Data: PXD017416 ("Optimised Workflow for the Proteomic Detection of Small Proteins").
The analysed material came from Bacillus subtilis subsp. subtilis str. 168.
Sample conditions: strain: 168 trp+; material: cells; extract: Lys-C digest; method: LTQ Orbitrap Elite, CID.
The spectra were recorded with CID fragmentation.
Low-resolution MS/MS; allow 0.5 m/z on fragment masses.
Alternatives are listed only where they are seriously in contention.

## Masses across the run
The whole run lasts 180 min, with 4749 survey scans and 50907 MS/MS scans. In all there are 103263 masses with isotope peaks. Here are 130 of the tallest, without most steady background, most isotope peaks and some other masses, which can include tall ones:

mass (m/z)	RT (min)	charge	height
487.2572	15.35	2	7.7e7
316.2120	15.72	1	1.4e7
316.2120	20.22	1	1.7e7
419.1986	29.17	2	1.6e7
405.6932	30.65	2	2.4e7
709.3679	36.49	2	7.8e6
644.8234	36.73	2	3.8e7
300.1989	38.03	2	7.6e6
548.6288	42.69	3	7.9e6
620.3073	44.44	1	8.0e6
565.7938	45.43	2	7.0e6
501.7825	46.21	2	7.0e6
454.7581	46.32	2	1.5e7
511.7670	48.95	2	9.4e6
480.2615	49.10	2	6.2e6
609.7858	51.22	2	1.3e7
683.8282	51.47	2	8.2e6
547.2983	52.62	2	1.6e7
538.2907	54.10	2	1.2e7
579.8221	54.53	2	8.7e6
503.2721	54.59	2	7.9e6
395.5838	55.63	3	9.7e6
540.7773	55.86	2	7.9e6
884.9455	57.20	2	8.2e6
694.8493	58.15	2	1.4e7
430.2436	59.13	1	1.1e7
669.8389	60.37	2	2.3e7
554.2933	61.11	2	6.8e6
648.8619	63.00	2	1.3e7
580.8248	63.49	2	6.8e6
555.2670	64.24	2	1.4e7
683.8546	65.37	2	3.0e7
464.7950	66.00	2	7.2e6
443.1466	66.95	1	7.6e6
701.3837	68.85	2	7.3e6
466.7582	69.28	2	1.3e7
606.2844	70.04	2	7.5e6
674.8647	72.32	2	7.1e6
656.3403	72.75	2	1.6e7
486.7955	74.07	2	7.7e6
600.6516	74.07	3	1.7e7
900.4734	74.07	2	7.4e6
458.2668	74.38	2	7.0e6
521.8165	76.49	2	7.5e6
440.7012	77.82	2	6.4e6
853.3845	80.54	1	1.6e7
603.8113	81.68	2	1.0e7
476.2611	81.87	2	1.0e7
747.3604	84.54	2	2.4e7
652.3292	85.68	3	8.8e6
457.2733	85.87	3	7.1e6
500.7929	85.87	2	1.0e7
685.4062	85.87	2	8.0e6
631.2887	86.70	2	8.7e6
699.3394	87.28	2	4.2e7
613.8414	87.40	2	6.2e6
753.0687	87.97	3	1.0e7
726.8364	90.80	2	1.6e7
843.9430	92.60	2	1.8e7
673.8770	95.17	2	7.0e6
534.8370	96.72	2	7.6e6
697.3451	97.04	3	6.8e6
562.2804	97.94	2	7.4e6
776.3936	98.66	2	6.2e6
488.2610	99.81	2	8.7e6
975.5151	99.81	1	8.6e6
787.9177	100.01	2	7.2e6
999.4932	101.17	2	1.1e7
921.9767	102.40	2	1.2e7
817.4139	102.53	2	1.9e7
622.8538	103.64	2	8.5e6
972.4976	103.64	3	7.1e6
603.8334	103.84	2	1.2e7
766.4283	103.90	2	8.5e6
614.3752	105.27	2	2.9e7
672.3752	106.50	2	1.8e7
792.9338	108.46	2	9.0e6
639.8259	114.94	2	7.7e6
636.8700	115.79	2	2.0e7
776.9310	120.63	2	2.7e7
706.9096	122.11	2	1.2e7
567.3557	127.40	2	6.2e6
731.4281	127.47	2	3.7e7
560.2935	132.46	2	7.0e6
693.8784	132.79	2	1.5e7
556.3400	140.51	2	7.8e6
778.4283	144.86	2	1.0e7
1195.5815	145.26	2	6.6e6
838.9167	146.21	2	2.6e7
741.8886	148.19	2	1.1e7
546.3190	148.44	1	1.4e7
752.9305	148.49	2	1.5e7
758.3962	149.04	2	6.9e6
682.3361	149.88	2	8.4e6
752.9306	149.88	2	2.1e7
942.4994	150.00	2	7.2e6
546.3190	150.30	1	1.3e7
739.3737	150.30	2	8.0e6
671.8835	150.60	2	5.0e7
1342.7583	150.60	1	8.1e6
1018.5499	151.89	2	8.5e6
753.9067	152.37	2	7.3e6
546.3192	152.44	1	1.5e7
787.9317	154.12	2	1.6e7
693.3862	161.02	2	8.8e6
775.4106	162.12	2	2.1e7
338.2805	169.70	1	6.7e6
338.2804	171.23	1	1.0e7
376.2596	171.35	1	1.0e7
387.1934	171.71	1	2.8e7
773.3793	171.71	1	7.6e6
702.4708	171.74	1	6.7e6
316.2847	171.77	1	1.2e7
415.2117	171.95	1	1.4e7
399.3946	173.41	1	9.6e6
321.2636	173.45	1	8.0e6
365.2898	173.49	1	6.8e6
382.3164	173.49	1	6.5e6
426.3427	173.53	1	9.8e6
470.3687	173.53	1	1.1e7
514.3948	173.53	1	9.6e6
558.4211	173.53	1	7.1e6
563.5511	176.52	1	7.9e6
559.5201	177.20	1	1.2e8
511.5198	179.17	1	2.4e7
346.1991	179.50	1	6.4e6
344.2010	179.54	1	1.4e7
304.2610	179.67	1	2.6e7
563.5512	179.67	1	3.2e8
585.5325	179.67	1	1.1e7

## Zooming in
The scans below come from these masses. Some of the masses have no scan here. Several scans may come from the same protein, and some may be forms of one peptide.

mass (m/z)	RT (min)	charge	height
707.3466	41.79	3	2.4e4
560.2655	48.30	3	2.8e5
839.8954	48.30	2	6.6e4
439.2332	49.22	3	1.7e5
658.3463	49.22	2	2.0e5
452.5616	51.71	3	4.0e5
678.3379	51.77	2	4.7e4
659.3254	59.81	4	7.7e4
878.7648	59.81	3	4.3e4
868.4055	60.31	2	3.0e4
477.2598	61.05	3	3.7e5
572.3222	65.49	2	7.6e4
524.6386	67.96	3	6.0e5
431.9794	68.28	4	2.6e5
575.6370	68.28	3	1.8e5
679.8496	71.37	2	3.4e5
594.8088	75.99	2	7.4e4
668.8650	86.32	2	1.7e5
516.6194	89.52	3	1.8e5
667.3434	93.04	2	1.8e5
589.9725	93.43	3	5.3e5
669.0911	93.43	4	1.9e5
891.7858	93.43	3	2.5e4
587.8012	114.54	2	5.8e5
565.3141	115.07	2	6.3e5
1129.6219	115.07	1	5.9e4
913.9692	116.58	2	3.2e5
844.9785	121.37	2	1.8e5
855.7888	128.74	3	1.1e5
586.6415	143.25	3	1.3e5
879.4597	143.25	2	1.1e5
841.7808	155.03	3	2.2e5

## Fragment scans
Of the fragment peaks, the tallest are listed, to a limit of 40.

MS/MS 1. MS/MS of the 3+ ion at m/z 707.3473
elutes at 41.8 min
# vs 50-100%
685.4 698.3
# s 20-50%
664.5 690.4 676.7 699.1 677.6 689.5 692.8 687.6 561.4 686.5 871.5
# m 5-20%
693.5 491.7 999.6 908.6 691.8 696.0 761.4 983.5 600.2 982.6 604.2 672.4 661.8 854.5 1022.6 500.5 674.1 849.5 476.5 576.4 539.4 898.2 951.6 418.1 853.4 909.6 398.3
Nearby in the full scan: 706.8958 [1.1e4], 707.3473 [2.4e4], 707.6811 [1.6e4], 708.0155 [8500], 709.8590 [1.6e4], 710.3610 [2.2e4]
Peaks accounted for:
398.3	y3
871.5	y7
999.6	y8
500.5	y8++
761.4	b6
908.6	b7
1022.6	b8
561.4	b9++
854.5	y7-NH3
674.1	b11-H2O++
909.6	b7 13C
What it could be:
* [Carbamyl]-RNKYVGFNVQDETQNHK	outside chance
* RNK[Carbamyl]YVGFNVQDETQNHK	outside chance
Localization is not certain.
Source protein: Negative regulator of genetic competence ClpC/MecB (clpC, P37571), if the peptide is right

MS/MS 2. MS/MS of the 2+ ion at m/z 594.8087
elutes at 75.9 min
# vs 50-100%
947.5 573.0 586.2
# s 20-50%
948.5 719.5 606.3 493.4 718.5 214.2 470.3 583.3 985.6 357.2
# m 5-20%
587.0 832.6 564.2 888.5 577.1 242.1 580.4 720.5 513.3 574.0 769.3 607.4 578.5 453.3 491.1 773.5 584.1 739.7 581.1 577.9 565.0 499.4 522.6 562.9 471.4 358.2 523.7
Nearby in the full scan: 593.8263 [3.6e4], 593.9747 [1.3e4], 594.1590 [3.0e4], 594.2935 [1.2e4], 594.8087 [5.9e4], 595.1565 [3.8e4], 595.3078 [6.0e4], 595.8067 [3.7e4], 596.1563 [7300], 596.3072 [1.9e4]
Peaks accounted for:
606.3	y6
719.5	y7
832.6	y8
947.5	y9
242.1	b2
357.2	b3
470.3	b4
583.3	b5
453.3	b4-NH3
214.2	a2
586.2	precursor-H2O++
358.2	b3 13C
471.4	b4 13C
584.1	b5 13C
607.4	y6 13C
720.5	y7 13C
948.5	y9 13C
What it could be:
* [Carbamidomethyl]-AIDLIDEAGSK	uncertain
* [Carbamidomethyl]-AIDLLDEAGSK	outside chance
Mass alone cannot separate the I and L versions.
Source protein: Negative regulator of genetic competence ClpC/MecB (clpC, P37571) (or a close relative), if the peptide is right

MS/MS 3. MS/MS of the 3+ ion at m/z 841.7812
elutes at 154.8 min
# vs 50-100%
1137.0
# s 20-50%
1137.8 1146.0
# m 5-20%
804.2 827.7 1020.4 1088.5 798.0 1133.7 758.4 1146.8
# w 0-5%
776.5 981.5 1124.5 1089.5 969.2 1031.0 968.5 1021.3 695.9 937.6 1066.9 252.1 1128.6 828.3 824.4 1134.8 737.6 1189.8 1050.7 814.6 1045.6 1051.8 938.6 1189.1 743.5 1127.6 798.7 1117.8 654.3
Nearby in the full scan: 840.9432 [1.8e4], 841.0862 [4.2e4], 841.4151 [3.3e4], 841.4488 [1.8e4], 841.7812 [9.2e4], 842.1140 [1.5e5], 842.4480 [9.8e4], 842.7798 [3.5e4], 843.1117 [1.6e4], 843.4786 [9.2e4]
Peaks accounted for:
776.5	y7
1020.4	y9
1133.7	y10
737.6	y13++
1031.0	y18++
1137.0	y20++
804.2	y21+++
252.1	b2
824.4	b7
937.6	b8
1050.7	b9
695.9	b12++
1146.0	b20++
1088.5	y19++ or b19++
938.6	b8 13C
1021.3	y9 13C
1134.8	y10 13C
What it could be:
* [Carbamyl]-AHPDVFNILLQVLEDGRLTDSK	favoured
Source protein: Negative regulator of genetic competence ClpC/MecB (clpC, P37571), if the peptide is right

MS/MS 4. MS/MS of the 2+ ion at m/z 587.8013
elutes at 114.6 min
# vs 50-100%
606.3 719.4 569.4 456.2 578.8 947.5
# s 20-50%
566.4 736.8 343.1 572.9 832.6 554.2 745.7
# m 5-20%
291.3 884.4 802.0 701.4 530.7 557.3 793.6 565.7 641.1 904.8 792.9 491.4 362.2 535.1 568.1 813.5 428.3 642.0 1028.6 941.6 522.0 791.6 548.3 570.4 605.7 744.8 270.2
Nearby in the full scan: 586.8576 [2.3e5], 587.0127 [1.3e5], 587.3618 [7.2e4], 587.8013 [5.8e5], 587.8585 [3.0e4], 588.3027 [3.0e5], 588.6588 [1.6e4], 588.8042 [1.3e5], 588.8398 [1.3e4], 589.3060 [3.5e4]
Peaks accounted for:
291.3	y3
362.2	y4
491.4	y5
606.3	y6
719.4	y7
832.6	y8
947.5	y9
530.7	y10++
343.1	b3
456.2	b4
569.4	b5
813.5	b7
884.4	b8
941.6	b9
1028.6	b10
701.4	y7-H2O
428.3	a4
578.8	precursor-H2O++
570.4	b5 13C
What it could be:
* [Carbamyl]-AIDLIDEAGSK	favoured
* [Carbamyl]-AIDLLDEAGSK	outside chance
Mass alone cannot separate the I and L versions.
Source protein: Negative regulator of genetic competence ClpC/MecB (clpC, P37571) (or a close relative)

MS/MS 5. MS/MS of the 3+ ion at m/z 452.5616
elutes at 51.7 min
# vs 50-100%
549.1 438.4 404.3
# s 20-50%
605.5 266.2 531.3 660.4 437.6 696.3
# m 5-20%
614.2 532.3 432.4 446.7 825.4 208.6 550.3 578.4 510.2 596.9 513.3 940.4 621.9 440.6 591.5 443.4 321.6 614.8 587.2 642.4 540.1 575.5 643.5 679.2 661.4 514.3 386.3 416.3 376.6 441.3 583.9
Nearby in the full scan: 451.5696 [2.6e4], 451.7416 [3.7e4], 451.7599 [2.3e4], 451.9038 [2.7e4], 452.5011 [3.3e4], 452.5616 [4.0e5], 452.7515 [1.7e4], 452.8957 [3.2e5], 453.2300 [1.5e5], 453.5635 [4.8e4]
Peaks accounted for:
416.3	y3
208.6	y3++
531.3	y4
266.2	y4++
660.4	y5
404.3	y6++
575.5	y9++
696.3	b5
825.4	b6
940.4	b7
605.5	b9++
513.3	y4-H2O
642.4	y5-H2O
679.2	b5-NH3
549.1	b8++ or b4
446.7	precursor-H2O+++
661.4	y5 13C
What it could be:
* [Carbamyl]-YRGEFEDRLK	probable
Source protein: Negative regulator of genetic competence ClpC/MecB (clpC, P37571)

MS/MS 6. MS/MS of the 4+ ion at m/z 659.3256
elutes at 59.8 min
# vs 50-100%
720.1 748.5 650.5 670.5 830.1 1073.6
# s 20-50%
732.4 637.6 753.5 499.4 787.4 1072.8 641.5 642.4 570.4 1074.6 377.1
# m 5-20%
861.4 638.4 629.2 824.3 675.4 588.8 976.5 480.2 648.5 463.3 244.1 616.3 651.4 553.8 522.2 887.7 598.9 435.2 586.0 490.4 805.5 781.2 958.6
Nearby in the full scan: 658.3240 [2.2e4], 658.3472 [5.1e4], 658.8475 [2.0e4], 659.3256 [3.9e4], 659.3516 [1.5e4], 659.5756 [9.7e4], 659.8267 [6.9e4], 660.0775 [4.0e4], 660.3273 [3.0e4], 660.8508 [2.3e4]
Peaks accounted for:
377.1	y3
490.4	y4
675.4	y6
732.4	y7
861.4	y8
976.5	y9
570.4	y10++
598.9	y11++
648.5	y12++
463.3	b9++
588.8	b12++
670.5	b13++
720.1	b14++
748.5	b15++
499.4	b15+++
830.1	b16++
553.8	b16+++
887.7	b17++
753.5	b22+++
787.4	b23+++
958.6	y9-H2O
What it could be:
* HSTSRLVGSPPGYVGYDEGGQLTEK	secure
Source protein: Negative regulator of genetic competence ClpC/MecB (clpC, P37571)

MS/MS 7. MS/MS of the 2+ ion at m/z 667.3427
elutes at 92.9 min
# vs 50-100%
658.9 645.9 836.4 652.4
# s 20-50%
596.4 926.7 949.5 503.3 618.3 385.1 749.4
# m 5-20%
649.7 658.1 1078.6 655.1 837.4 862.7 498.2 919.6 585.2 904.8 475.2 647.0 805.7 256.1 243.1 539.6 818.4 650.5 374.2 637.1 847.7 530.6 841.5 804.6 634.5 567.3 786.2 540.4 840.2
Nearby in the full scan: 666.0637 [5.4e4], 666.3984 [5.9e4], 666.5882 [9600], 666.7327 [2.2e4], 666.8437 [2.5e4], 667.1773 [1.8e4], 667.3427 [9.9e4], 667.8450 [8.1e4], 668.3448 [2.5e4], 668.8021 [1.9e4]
Peaks accounted for:
374.2	y3
503.3	y4
618.3	y5
749.4	y6
836.4	y7
949.5	y8
475.2	y8++
1078.6	y9
539.6	y9++
596.4	y10++
256.1	b2
385.1	b3
498.2	b4
585.2	b5
818.4	y7-H2O
567.3	b5-H2O
658.1	precursor-H2O++
837.4	y7 13C
What it could be:
* [Carbamyl]-VIELSMDEARK	probable
Source protein: Negative regulator of genetic competence ClpC/MecB (clpC, P37571)

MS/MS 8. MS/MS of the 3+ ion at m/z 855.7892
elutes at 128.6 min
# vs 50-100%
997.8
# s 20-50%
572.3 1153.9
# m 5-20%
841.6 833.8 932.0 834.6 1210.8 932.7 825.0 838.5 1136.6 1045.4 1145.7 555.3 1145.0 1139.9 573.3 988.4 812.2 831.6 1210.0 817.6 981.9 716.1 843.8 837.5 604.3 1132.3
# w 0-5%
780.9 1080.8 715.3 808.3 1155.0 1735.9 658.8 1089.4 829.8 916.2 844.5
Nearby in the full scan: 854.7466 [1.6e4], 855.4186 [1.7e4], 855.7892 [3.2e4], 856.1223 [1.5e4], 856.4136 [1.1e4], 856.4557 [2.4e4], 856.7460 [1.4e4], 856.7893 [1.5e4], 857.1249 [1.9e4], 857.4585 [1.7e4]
Peaks accounted for:
604.3	y6
817.6	y8
1136.6	y11
997.8	y18++
572.3	b5
658.8	b11++
715.3	b12++
831.6	b14++
932.0	b16++
981.9	b17++
1089.4	b20++
1153.9	b21++
1210.0	b22++
555.3	b5-NH3
573.3	b5 13C
What it could be:
* [Carbamyl]-GRTVDFRNTILIMTSNVGASELK	probable
Source protein: Negative regulator of genetic competence ClpC/MecB (clpC, P37571)

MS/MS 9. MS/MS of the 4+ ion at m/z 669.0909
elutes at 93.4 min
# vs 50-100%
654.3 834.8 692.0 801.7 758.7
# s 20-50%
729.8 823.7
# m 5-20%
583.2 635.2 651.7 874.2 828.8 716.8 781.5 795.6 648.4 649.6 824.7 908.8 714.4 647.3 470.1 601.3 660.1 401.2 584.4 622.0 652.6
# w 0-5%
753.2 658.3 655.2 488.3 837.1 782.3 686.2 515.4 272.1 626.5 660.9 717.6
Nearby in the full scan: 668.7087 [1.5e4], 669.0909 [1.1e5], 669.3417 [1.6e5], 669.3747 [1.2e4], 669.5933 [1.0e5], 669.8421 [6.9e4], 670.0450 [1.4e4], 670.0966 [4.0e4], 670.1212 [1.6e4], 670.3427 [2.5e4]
Peaks accounted for:
651.7	y11++
716.8	y12++
781.5	y13++
874.2	y15++
635.2	y16+++
654.3	y17+++
692.0	y18+++
758.7	y20+++
801.7	y21+++
834.8	y22+++
272.1	b2
401.2	b3
488.3	b4
601.3	b5
714.4	b6
795.6	y21-H2O+++
470.1	b4-H2O
583.2	b5-H2O or y15+++
What it could be:
* [Carbamyl]-EVESLIGRGQEMSQTIHYTPRAK	probable
Source protein: Negative regulator of genetic competence ClpC/MecB (clpC, P37571)

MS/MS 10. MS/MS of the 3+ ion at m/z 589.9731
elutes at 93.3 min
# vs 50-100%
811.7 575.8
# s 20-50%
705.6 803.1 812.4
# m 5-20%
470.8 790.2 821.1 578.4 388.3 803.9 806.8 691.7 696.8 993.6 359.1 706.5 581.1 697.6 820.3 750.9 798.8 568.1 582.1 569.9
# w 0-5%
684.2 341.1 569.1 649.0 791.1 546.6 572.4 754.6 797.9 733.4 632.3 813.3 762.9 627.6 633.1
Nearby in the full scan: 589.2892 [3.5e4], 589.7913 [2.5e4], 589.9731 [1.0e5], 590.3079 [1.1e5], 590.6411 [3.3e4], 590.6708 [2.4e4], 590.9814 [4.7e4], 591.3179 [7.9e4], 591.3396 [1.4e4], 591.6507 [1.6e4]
Peaks accounted for:
388.3	y6++
627.6	y10++
762.9	y12++
806.8	y13++
993.6	b8
649.0	b10++
811.7	b13++
470.8	y11+++ or b11+++
705.6	y11++ or b11++
What it could be:
* [Carbamyl]-LSDRYISDRFLPDK	probable
Source protein: Negative regulator of genetic competence ClpC/MecB (clpC, P37571)

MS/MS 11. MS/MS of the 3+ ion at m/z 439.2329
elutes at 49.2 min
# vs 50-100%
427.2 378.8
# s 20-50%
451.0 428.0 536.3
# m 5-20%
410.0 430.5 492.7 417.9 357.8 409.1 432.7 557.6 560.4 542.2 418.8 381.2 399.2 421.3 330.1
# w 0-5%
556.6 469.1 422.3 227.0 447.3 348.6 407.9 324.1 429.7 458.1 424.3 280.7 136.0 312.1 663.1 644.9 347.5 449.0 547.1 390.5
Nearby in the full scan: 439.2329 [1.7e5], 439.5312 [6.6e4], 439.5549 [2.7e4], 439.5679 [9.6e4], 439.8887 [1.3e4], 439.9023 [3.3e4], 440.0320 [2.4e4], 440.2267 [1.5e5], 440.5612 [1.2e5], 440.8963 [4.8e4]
Peaks accounted for:
447.3	y4
560.4	y5
330.1	y6++
492.7	y9++
536.3	y10++
378.8	y7++ or b7++
427.2	b4-H2O or y8-H2O++
What it could be:
* EDSLDPVIGRSK	secure
Source protein: Negative regulator of genetic competence ClpC/MecB (clpC, P37571)

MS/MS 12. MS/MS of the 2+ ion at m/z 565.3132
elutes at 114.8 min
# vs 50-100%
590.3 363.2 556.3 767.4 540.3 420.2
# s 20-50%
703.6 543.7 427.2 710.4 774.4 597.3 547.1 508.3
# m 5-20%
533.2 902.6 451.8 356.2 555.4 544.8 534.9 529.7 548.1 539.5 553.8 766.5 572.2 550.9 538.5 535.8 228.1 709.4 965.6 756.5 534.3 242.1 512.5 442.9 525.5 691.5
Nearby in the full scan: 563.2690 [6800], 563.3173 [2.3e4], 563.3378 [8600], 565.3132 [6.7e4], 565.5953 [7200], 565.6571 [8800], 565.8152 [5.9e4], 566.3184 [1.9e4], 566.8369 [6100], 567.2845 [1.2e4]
Peaks accounted for:
363.2	y3
420.2	y4
533.2	y5
590.3	y6
703.6	y7
774.4	y8
902.6	y9
451.8	y9++
508.3	y10++
228.1	b2
356.2	b3
427.2	b4
540.3	b5
597.3	b6
710.4	b7
767.4	b8
572.2	y6-H2O
756.5	y8-H2O
442.9	y9-H2O++
965.6	b10-H2O
556.3	precursor-H2O++
534.3	y5 13C
What it could be:
* [Carbamyl]-ALQALGLGSEK	probable
Source protein: Negative regulator of genetic competence ClpC/MecB (clpC, P37571)

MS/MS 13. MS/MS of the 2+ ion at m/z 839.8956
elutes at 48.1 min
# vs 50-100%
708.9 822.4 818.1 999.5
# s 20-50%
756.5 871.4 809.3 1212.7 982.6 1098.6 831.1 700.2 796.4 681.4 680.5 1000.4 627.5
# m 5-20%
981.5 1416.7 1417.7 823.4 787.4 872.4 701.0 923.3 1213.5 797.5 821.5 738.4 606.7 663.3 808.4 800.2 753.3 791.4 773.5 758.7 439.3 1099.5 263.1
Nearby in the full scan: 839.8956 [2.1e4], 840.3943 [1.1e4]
Peaks accounted for:
627.5	y5
756.5	y6
871.4	y7
999.5	y8
1098.6	y9
1212.7	y10
606.7	y10++
1416.7	y12
708.9	y12++
758.7	y13++
263.1	b2
680.5	b6
808.4	b7
923.3	b8
738.4	y6-H2O
981.5	y8-H2O
663.3	b6-NH3
791.4	b7-NH3
439.3	a4
831.1	precursor-H2O++
872.4	y7 13C
1000.4	y8 13C
1099.5	y9 13C
1213.5	y10 13C
1417.7	y12 13C
What it could be:
* YVGFNVQDETQNHK	secure
Source protein: Negative regulator of genetic competence ClpC/MecB (clpC, P37571)

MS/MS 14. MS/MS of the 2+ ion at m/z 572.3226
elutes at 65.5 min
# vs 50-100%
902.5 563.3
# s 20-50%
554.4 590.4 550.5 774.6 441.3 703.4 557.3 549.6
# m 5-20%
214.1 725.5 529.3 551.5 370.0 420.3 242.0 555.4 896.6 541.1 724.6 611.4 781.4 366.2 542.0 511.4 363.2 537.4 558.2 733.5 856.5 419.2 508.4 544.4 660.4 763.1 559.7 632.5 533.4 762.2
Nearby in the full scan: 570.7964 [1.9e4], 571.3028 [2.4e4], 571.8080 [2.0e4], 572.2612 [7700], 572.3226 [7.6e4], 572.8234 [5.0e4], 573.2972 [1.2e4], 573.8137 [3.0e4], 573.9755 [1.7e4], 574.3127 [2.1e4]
Compared with scan 12, the neutral mass is about 14.02 Da heavier. Shared peaks include that scan's y3, y4, y5, y6, y7, y8, y9 and y10++. Shifted by that mass: that scan's b2 to 242.0, b4 to 441.3, b5 to 554.4, b6 to 611.4, b8 to 781.4.
Peaks accounted for:
363.2	y3
420.3	y4
533.4	y5
590.4	y6
703.4	y7
774.6	y8
902.5	y9
508.4	y10++
242.0	b2
441.3	b4
554.4	b5
611.4	b6
781.4	b8
537.4	b5-NH3
214.1	a2
563.3	precursor-H2O++
555.4	b5 13C
What it could be:
* [Carbamidomethyl]-ALQALGLGSEK	probable
Source protein: Negative regulator of genetic competence ClpC/MecB (clpC, P37571)

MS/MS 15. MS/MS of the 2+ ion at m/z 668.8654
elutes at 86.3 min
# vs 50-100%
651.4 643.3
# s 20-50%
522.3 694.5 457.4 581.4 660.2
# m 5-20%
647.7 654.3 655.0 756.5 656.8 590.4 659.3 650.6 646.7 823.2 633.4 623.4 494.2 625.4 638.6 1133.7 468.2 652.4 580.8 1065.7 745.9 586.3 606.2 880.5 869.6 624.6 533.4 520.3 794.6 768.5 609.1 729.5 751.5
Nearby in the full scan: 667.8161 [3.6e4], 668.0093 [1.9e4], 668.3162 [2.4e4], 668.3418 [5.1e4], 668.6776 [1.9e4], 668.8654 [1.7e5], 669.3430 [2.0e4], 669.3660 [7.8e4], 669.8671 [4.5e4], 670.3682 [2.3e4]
Peaks accounted for:
457.4	y5
586.3	y6
643.3	y7
756.5	y8
869.6	y9
1065.7	y11
533.4	y11++
590.4	y12++
468.2	b4
581.4	b5
694.5	b6
751.5	b7
880.5	b8
1133.7	b11
625.4	y7-H2O
660.2	precursor-H2O++
What it could be:
* [Carbamyl]-NNPVLIGEPGVGK	probable
Source protein: Negative regulator of genetic competence ClpC/MecB (clpC, P37571) (or a close relative)

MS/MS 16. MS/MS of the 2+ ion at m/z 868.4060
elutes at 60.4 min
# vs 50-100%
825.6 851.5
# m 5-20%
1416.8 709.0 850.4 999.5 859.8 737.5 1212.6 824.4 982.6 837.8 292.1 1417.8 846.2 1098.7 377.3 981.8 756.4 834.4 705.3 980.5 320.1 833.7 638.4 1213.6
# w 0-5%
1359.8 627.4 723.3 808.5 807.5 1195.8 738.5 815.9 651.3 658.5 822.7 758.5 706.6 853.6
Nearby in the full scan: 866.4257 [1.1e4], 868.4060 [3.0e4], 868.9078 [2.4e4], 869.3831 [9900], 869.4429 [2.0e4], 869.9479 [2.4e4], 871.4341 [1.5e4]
Relative to scan 13, the neutral mass is about 57.02 Da heavier. The peaks in common include scan 13's y5, y6, y8, y9, y10, y12, y12++ and y13++. Moved by the same mass: scan 13's b6 to 737.5, b8 to 980.5.
Peaks accounted for:
627.4	y5
756.4	y6
999.5	y8
1098.7	y9
1212.6	y10
1359.8	y11
1416.8	y12
709.0	y12++
758.5	y13++
377.3	b3
638.4	b5
737.5	b6
980.5	b8
853.6	y7-H2O
982.6	y8-NH3
1195.8	y10-NH3
292.1	a2
859.8	precursor-H2O++
1213.6	y10 13C
1417.8	y12 13C
What it could be:
* [Carbamidomethyl]-YVGFNVQDETQNHK	probable
Source protein: Negative regulator of genetic competence ClpC/MecB (clpC, P37571)

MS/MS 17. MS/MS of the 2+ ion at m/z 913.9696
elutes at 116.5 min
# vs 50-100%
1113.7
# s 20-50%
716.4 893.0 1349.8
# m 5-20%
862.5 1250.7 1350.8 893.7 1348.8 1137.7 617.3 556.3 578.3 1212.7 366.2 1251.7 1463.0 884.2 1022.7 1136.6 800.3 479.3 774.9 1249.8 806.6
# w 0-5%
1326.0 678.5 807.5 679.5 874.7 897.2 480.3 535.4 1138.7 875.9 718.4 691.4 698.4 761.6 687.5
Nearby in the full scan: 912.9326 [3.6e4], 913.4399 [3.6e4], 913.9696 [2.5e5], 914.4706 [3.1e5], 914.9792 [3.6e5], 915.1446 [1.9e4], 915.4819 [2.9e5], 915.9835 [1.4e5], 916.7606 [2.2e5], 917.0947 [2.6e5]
Peaks accounted for:
678.5	y6
1136.6	y10
1249.8	y11
1348.8	y12
800.3	y14++
366.2	b3
479.3	b4
578.3	b5
691.4	b6
806.6	b7
What it could be:
* [Carbamyl]-GQHIVLDVEDGEFVVK	uncertain
Source protein: Negative regulator of genetic competence ClpC/MecB (clpC, P37571), if the peptide is right

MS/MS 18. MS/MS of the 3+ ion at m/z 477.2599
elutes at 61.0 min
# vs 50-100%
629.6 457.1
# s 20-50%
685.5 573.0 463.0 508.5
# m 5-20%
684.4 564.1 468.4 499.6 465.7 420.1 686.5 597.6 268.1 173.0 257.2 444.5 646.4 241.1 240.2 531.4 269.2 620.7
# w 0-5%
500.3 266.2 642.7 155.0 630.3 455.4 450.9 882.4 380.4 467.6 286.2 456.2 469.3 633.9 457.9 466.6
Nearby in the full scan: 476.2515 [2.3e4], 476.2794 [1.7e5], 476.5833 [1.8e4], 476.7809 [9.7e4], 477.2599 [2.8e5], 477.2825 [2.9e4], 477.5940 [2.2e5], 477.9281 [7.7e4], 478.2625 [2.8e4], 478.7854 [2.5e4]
Peaks accounted for:
531.4	y4
266.2	y4++
646.4	y5
380.4	y6++
444.5	y7++
508.5	y8++
573.0	y9++
629.6	y10++
420.1	y10+++
173.0	b1
499.6	y8-H2O++
268.1	b2-H2O
882.4	b7-NH3
564.1	y9-H2O++ or b9++
What it could be:
* [Carbamyl]-ELEQKLDEVRK	favoured
Source protein: Negative regulator of genetic competence ClpC/MecB (clpC, P37571), if the peptide is right

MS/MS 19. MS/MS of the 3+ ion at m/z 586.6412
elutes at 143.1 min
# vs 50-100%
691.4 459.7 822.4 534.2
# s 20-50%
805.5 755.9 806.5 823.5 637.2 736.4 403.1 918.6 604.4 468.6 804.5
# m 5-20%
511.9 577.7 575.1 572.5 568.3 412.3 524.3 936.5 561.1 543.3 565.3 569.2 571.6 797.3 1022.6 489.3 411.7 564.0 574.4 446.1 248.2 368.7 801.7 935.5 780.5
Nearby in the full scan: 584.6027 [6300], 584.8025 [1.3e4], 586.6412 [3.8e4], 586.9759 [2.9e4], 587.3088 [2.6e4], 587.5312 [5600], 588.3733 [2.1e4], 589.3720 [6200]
Peaks accounted for:
248.2	y2
489.3	y4
604.4	y5
691.4	y6
822.4	y7
411.7	y7++
935.5	y8
1022.6	y9
511.9	y9++
561.1	y10++
524.3	b4
637.2	b5
736.4	b6
368.7	b6++
936.5	b8
534.2	b9++
577.7	b10++
755.9	b13++
780.5	y14-H2O++
468.6	y8++ or b8++
What it could be:
* [Carbamyl]-HLTEIVSLMSDQLTK	favoured
Source protein: Negative regulator of genetic competence ClpC/MecB (clpC, P37571), if the peptide is right

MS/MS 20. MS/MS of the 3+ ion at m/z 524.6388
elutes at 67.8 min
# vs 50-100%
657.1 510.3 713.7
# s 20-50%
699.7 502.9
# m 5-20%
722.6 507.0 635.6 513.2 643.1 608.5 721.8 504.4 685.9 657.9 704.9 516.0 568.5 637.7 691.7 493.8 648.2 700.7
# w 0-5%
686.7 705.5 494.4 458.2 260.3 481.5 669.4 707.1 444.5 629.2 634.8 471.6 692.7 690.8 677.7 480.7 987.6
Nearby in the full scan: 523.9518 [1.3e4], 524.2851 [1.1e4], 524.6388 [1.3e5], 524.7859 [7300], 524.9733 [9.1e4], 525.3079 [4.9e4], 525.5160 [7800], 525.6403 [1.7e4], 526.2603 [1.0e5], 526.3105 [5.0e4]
Peaks accounted for: none
What it could be: no confident match

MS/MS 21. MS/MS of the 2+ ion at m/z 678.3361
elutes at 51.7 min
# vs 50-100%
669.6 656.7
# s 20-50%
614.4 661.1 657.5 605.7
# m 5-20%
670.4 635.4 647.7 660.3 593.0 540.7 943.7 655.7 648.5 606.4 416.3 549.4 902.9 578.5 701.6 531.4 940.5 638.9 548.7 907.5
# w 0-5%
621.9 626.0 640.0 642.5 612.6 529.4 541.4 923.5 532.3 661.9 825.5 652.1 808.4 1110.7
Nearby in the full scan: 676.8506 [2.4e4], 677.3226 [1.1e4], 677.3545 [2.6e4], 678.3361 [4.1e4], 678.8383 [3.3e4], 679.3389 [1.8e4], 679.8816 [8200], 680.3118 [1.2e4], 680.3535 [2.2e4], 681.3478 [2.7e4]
Same neutral mass as scan 5, at another charge and at about the same time. The peaks in common include scan 5's b6, b7, y3 and y5.
Peaks accounted for:
416.3	y3
660.3	y5
549.4	b4
825.5	b6
940.5	b7
642.5	y5-H2O
808.4	b6-NH3
923.5	b7-NH3
669.6	precursor-H2O++
What it could be:
* [Carbamyl]-YRGEFEDRLK	favoured
Source protein: Negative regulator of genetic competence ClpC/MecB (clpC, P37571), if the peptide is right

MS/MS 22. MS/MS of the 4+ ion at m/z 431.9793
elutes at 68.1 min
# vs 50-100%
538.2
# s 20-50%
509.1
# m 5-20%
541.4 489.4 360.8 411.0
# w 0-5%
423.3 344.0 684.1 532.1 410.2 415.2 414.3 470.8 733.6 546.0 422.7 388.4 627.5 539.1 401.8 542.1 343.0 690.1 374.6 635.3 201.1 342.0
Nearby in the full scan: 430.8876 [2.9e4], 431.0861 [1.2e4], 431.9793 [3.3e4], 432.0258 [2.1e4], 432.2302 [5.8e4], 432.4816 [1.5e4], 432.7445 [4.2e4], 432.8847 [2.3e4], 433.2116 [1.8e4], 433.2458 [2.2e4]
Peaks accounted for:
489.4	y8++
470.8	y11+++
509.1	y12+++
538.2	y13+++
684.1	b11++
What it could be:
* LSDRYISDRFLPDK	secure
Source protein: Negative regulator of genetic competence ClpC/MecB (clpC, P37571)

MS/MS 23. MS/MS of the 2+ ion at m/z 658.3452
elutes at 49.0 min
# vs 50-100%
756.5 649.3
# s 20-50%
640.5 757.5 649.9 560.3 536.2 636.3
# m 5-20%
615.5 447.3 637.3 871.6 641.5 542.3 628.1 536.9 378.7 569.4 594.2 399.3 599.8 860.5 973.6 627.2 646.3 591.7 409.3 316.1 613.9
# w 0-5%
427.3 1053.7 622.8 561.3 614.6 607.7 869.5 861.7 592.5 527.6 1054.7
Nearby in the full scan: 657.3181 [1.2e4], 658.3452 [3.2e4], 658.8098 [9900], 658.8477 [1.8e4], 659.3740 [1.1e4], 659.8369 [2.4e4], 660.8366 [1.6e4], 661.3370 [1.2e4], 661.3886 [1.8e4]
Peaks accounted for:
447.3	y4
756.5	y7
378.7	y7++
871.6	y8
560.3	b5
869.5	b8
1053.7	y10-H2O
542.3	b5-H2O
649.3	precursor-H2O++
561.3	b5 13C
757.5	y7 13C
What it could be:
* EDSLDPVIGRSK	secure
Source protein: Negative regulator of genetic competence ClpC/MecB (clpC, P37571)

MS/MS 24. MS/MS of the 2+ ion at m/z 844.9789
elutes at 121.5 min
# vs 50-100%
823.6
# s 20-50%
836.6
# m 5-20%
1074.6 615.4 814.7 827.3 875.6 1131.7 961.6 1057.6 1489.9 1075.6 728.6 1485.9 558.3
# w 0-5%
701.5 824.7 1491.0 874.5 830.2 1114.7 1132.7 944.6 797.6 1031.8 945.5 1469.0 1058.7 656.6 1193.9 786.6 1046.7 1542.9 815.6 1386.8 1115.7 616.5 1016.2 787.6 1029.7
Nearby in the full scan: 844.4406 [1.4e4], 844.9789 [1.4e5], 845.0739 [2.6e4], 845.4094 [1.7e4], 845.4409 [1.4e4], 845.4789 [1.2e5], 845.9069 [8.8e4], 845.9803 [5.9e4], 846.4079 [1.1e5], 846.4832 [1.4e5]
Peaks accounted for:
558.3	y6
615.4	y7
728.6	y8
875.6	y9
1489.9	y15
701.5	b6
814.7	b7
961.6	b8
1074.6	b9
1131.7	b10
1386.8	b13
1485.9	b14
1542.9	b15
797.6	b7-NH3
944.6	b8-NH3
1057.6	b9-NH3
1114.7	b10-NH3
1469.0	b14-NH3
786.6	a7
1046.7	a9
616.5	y7 13C
815.6	b7 13C
1058.7	b9-NH3 13C
1075.6	b9 13C
1115.7	b10-NH3 13C
1132.7	b10 13C
1491.0	y15 13C
What it could be:
* [Carbamyl]-RPIGSFIFLGPTGVGK	favoured
Source protein: Negative regulator of genetic competence ClpC/MecB (clpC, P37571), if the peptide is right

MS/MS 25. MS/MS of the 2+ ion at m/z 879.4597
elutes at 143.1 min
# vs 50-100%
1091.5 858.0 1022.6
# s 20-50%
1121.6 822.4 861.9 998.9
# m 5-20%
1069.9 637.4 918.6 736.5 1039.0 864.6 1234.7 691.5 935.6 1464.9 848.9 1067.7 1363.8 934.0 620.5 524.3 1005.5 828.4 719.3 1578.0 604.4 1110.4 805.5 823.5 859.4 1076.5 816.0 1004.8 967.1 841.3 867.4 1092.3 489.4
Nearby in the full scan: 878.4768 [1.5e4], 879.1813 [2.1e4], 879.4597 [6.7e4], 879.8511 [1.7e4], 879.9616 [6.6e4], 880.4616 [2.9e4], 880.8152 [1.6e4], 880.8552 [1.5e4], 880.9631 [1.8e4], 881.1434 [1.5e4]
Peaks accounted for:
489.4	y4
604.4	y5
691.5	y6
822.4	y7
935.6	y8
1022.6	y9
1121.6	y10
1234.7	y11
1363.8	y12
1464.9	y13
1578.0	y14
524.3	b4
637.4	b5
736.5	b6
823.5	b7
1067.7	b9
1004.8	y9-H2O
918.6	b8-H2O
805.5	b7-H2O or y7-NH3
What it could be:
* [Carbamyl]-HLTEIVSLMSDQLTK	probable
Source protein: Negative regulator of genetic competence ClpC/MecB (clpC, P37571)

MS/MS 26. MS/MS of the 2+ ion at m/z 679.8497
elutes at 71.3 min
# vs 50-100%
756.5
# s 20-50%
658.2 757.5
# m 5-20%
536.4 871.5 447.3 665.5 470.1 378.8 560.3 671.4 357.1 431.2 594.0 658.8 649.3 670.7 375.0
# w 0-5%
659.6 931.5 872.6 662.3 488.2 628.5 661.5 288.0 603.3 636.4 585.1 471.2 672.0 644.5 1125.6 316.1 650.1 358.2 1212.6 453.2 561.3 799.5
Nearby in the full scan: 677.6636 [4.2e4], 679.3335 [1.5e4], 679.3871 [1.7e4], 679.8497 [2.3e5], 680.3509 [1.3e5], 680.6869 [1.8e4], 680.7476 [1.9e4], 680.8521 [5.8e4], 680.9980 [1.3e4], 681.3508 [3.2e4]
Relative to scan 11, the neutral mass is about 43.01 Da heavier. Recurring here: that scan's y4, y5 and y10++.
Peaks accounted for:
447.3	y4
560.3	y5
659.6	y6
756.5	y7
378.8	y7++
871.5	y8
536.4	y10++
594.0	y11++
288.0	b2
375.0	b3
488.2	b4
603.3	b5
799.5	b7
1125.6	b10
1212.6	b11
357.1	b3-H2O
470.1	b4-H2O
358.2	b3-H2O 13C
561.3	y5 13C
757.5	y7 13C
872.6	y8 13C
What it could be:
* [Carbamyl]-EDSLDPVIGRSK	probable
Source protein: Negative regulator of genetic competence ClpC/MecB (clpC, P37571)

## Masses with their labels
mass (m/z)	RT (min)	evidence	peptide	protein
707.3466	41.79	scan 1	[Carbamyl]-RNKYVGFNVQDETQNHK (only a guess)	clpC, if the peptide is right
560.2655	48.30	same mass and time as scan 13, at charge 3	YVGFNVQDETQNHK	clpC
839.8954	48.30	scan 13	YVGFNVQDETQNHK	clpC
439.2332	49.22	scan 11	EDSLDPVIGRSK	clpC
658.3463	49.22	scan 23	EDSLDPVIGRSK	clpC
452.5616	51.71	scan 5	[Carbamyl]-YRGEFEDRLK	clpC
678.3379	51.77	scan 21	[Carbamyl]-YRGEFEDRLK (uncertain)	clpC, if the peptide is right
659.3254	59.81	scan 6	HSTSRLVGSPPGYVGYDEGGQLTEK	clpC
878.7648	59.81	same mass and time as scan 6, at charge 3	HSTSRLVGSPPGYVGYDEGGQLTEK	clpC
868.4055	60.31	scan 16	[Carbamidomethyl]-YVGFNVQDETQNHK	clpC
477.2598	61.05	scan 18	[Carbamyl]-ELEQKLDEVRK (uncertain)	clpC, if the peptide is right
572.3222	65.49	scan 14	[Carbamidomethyl]-ALQALGLGSEK	clpC
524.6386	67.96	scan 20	unknown	-
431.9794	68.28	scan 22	LSDRYISDRFLPDK	clpC
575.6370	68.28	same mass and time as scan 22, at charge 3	LSDRYISDRFLPDK	clpC
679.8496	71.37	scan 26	[Carbamyl]-EDSLDPVIGRSK	clpC
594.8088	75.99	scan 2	[Carbamidomethyl]-AIDLIDEAGSK (uncertain)	clpC (or a close relative), if the peptide is right
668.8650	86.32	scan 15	[Carbamyl]-NNPVLIGEPGVGK	clpC (or a close relative)
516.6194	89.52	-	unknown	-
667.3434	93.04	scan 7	[Carbamyl]-VIELSMDEARK	clpC
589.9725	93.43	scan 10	[Carbamyl]-LSDRYISDRFLPDK	clpC
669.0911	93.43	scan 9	[Carbamyl]-EVESLIGRGQEMSQTIHYTPRAK	clpC
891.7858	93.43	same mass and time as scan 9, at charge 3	[Carbamyl]-EVESLIGRGQEMSQTIHYTPRAK	clpC
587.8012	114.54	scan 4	[Carbamyl]-AIDLIDEAGSK (I or L uncertain)	clpC (or a close relative)
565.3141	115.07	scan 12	[Carbamyl]-ALQALGLGSEK	clpC
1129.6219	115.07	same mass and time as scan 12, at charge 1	[Carbamyl]-ALQALGLGSEK	clpC
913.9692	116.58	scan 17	[Carbamyl]-GQHIVLDVEDGEFVVK (only a guess)	clpC, if the peptide is right
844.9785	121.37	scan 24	[Carbamyl]-RPIGSFIFLGPTGVGK (uncertain)	clpC, if the peptide is right
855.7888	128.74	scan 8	[Carbamyl]-GRTVDFRNTILIMTSNVGASELK	clpC
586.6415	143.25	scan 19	[Carbamyl]-HLTEIVSLMSDQLTK (uncertain)	clpC, if the peptide is right
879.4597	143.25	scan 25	[Carbamyl]-HLTEIVSLMSDQLTK	clpC
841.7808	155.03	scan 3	[Carbamyl]-AHPDVFNILLQVLEDGRLTDSK (uncertain)	clpC, if the peptide is right

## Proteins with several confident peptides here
- Scans 4, 5, 6, 7, 8, 9, 10, 11, 12, 13, 14, 15, 16, 22, 23, 25 and 26: 12 peptides of Negative regulator of genetic competence ClpC/MecB (clpC, P37571). These scans cover residues 49-59, 63-85, 87-97, 176-187, 202-214, 253-262, 377-401, 581-605, 644-666, 670-683 and 718-732 of its 810 residues. 2 of the peptides could also come from a close relative. Scans 1, 2, 3, 17, 18, 19, 21 and 24 may belong here too.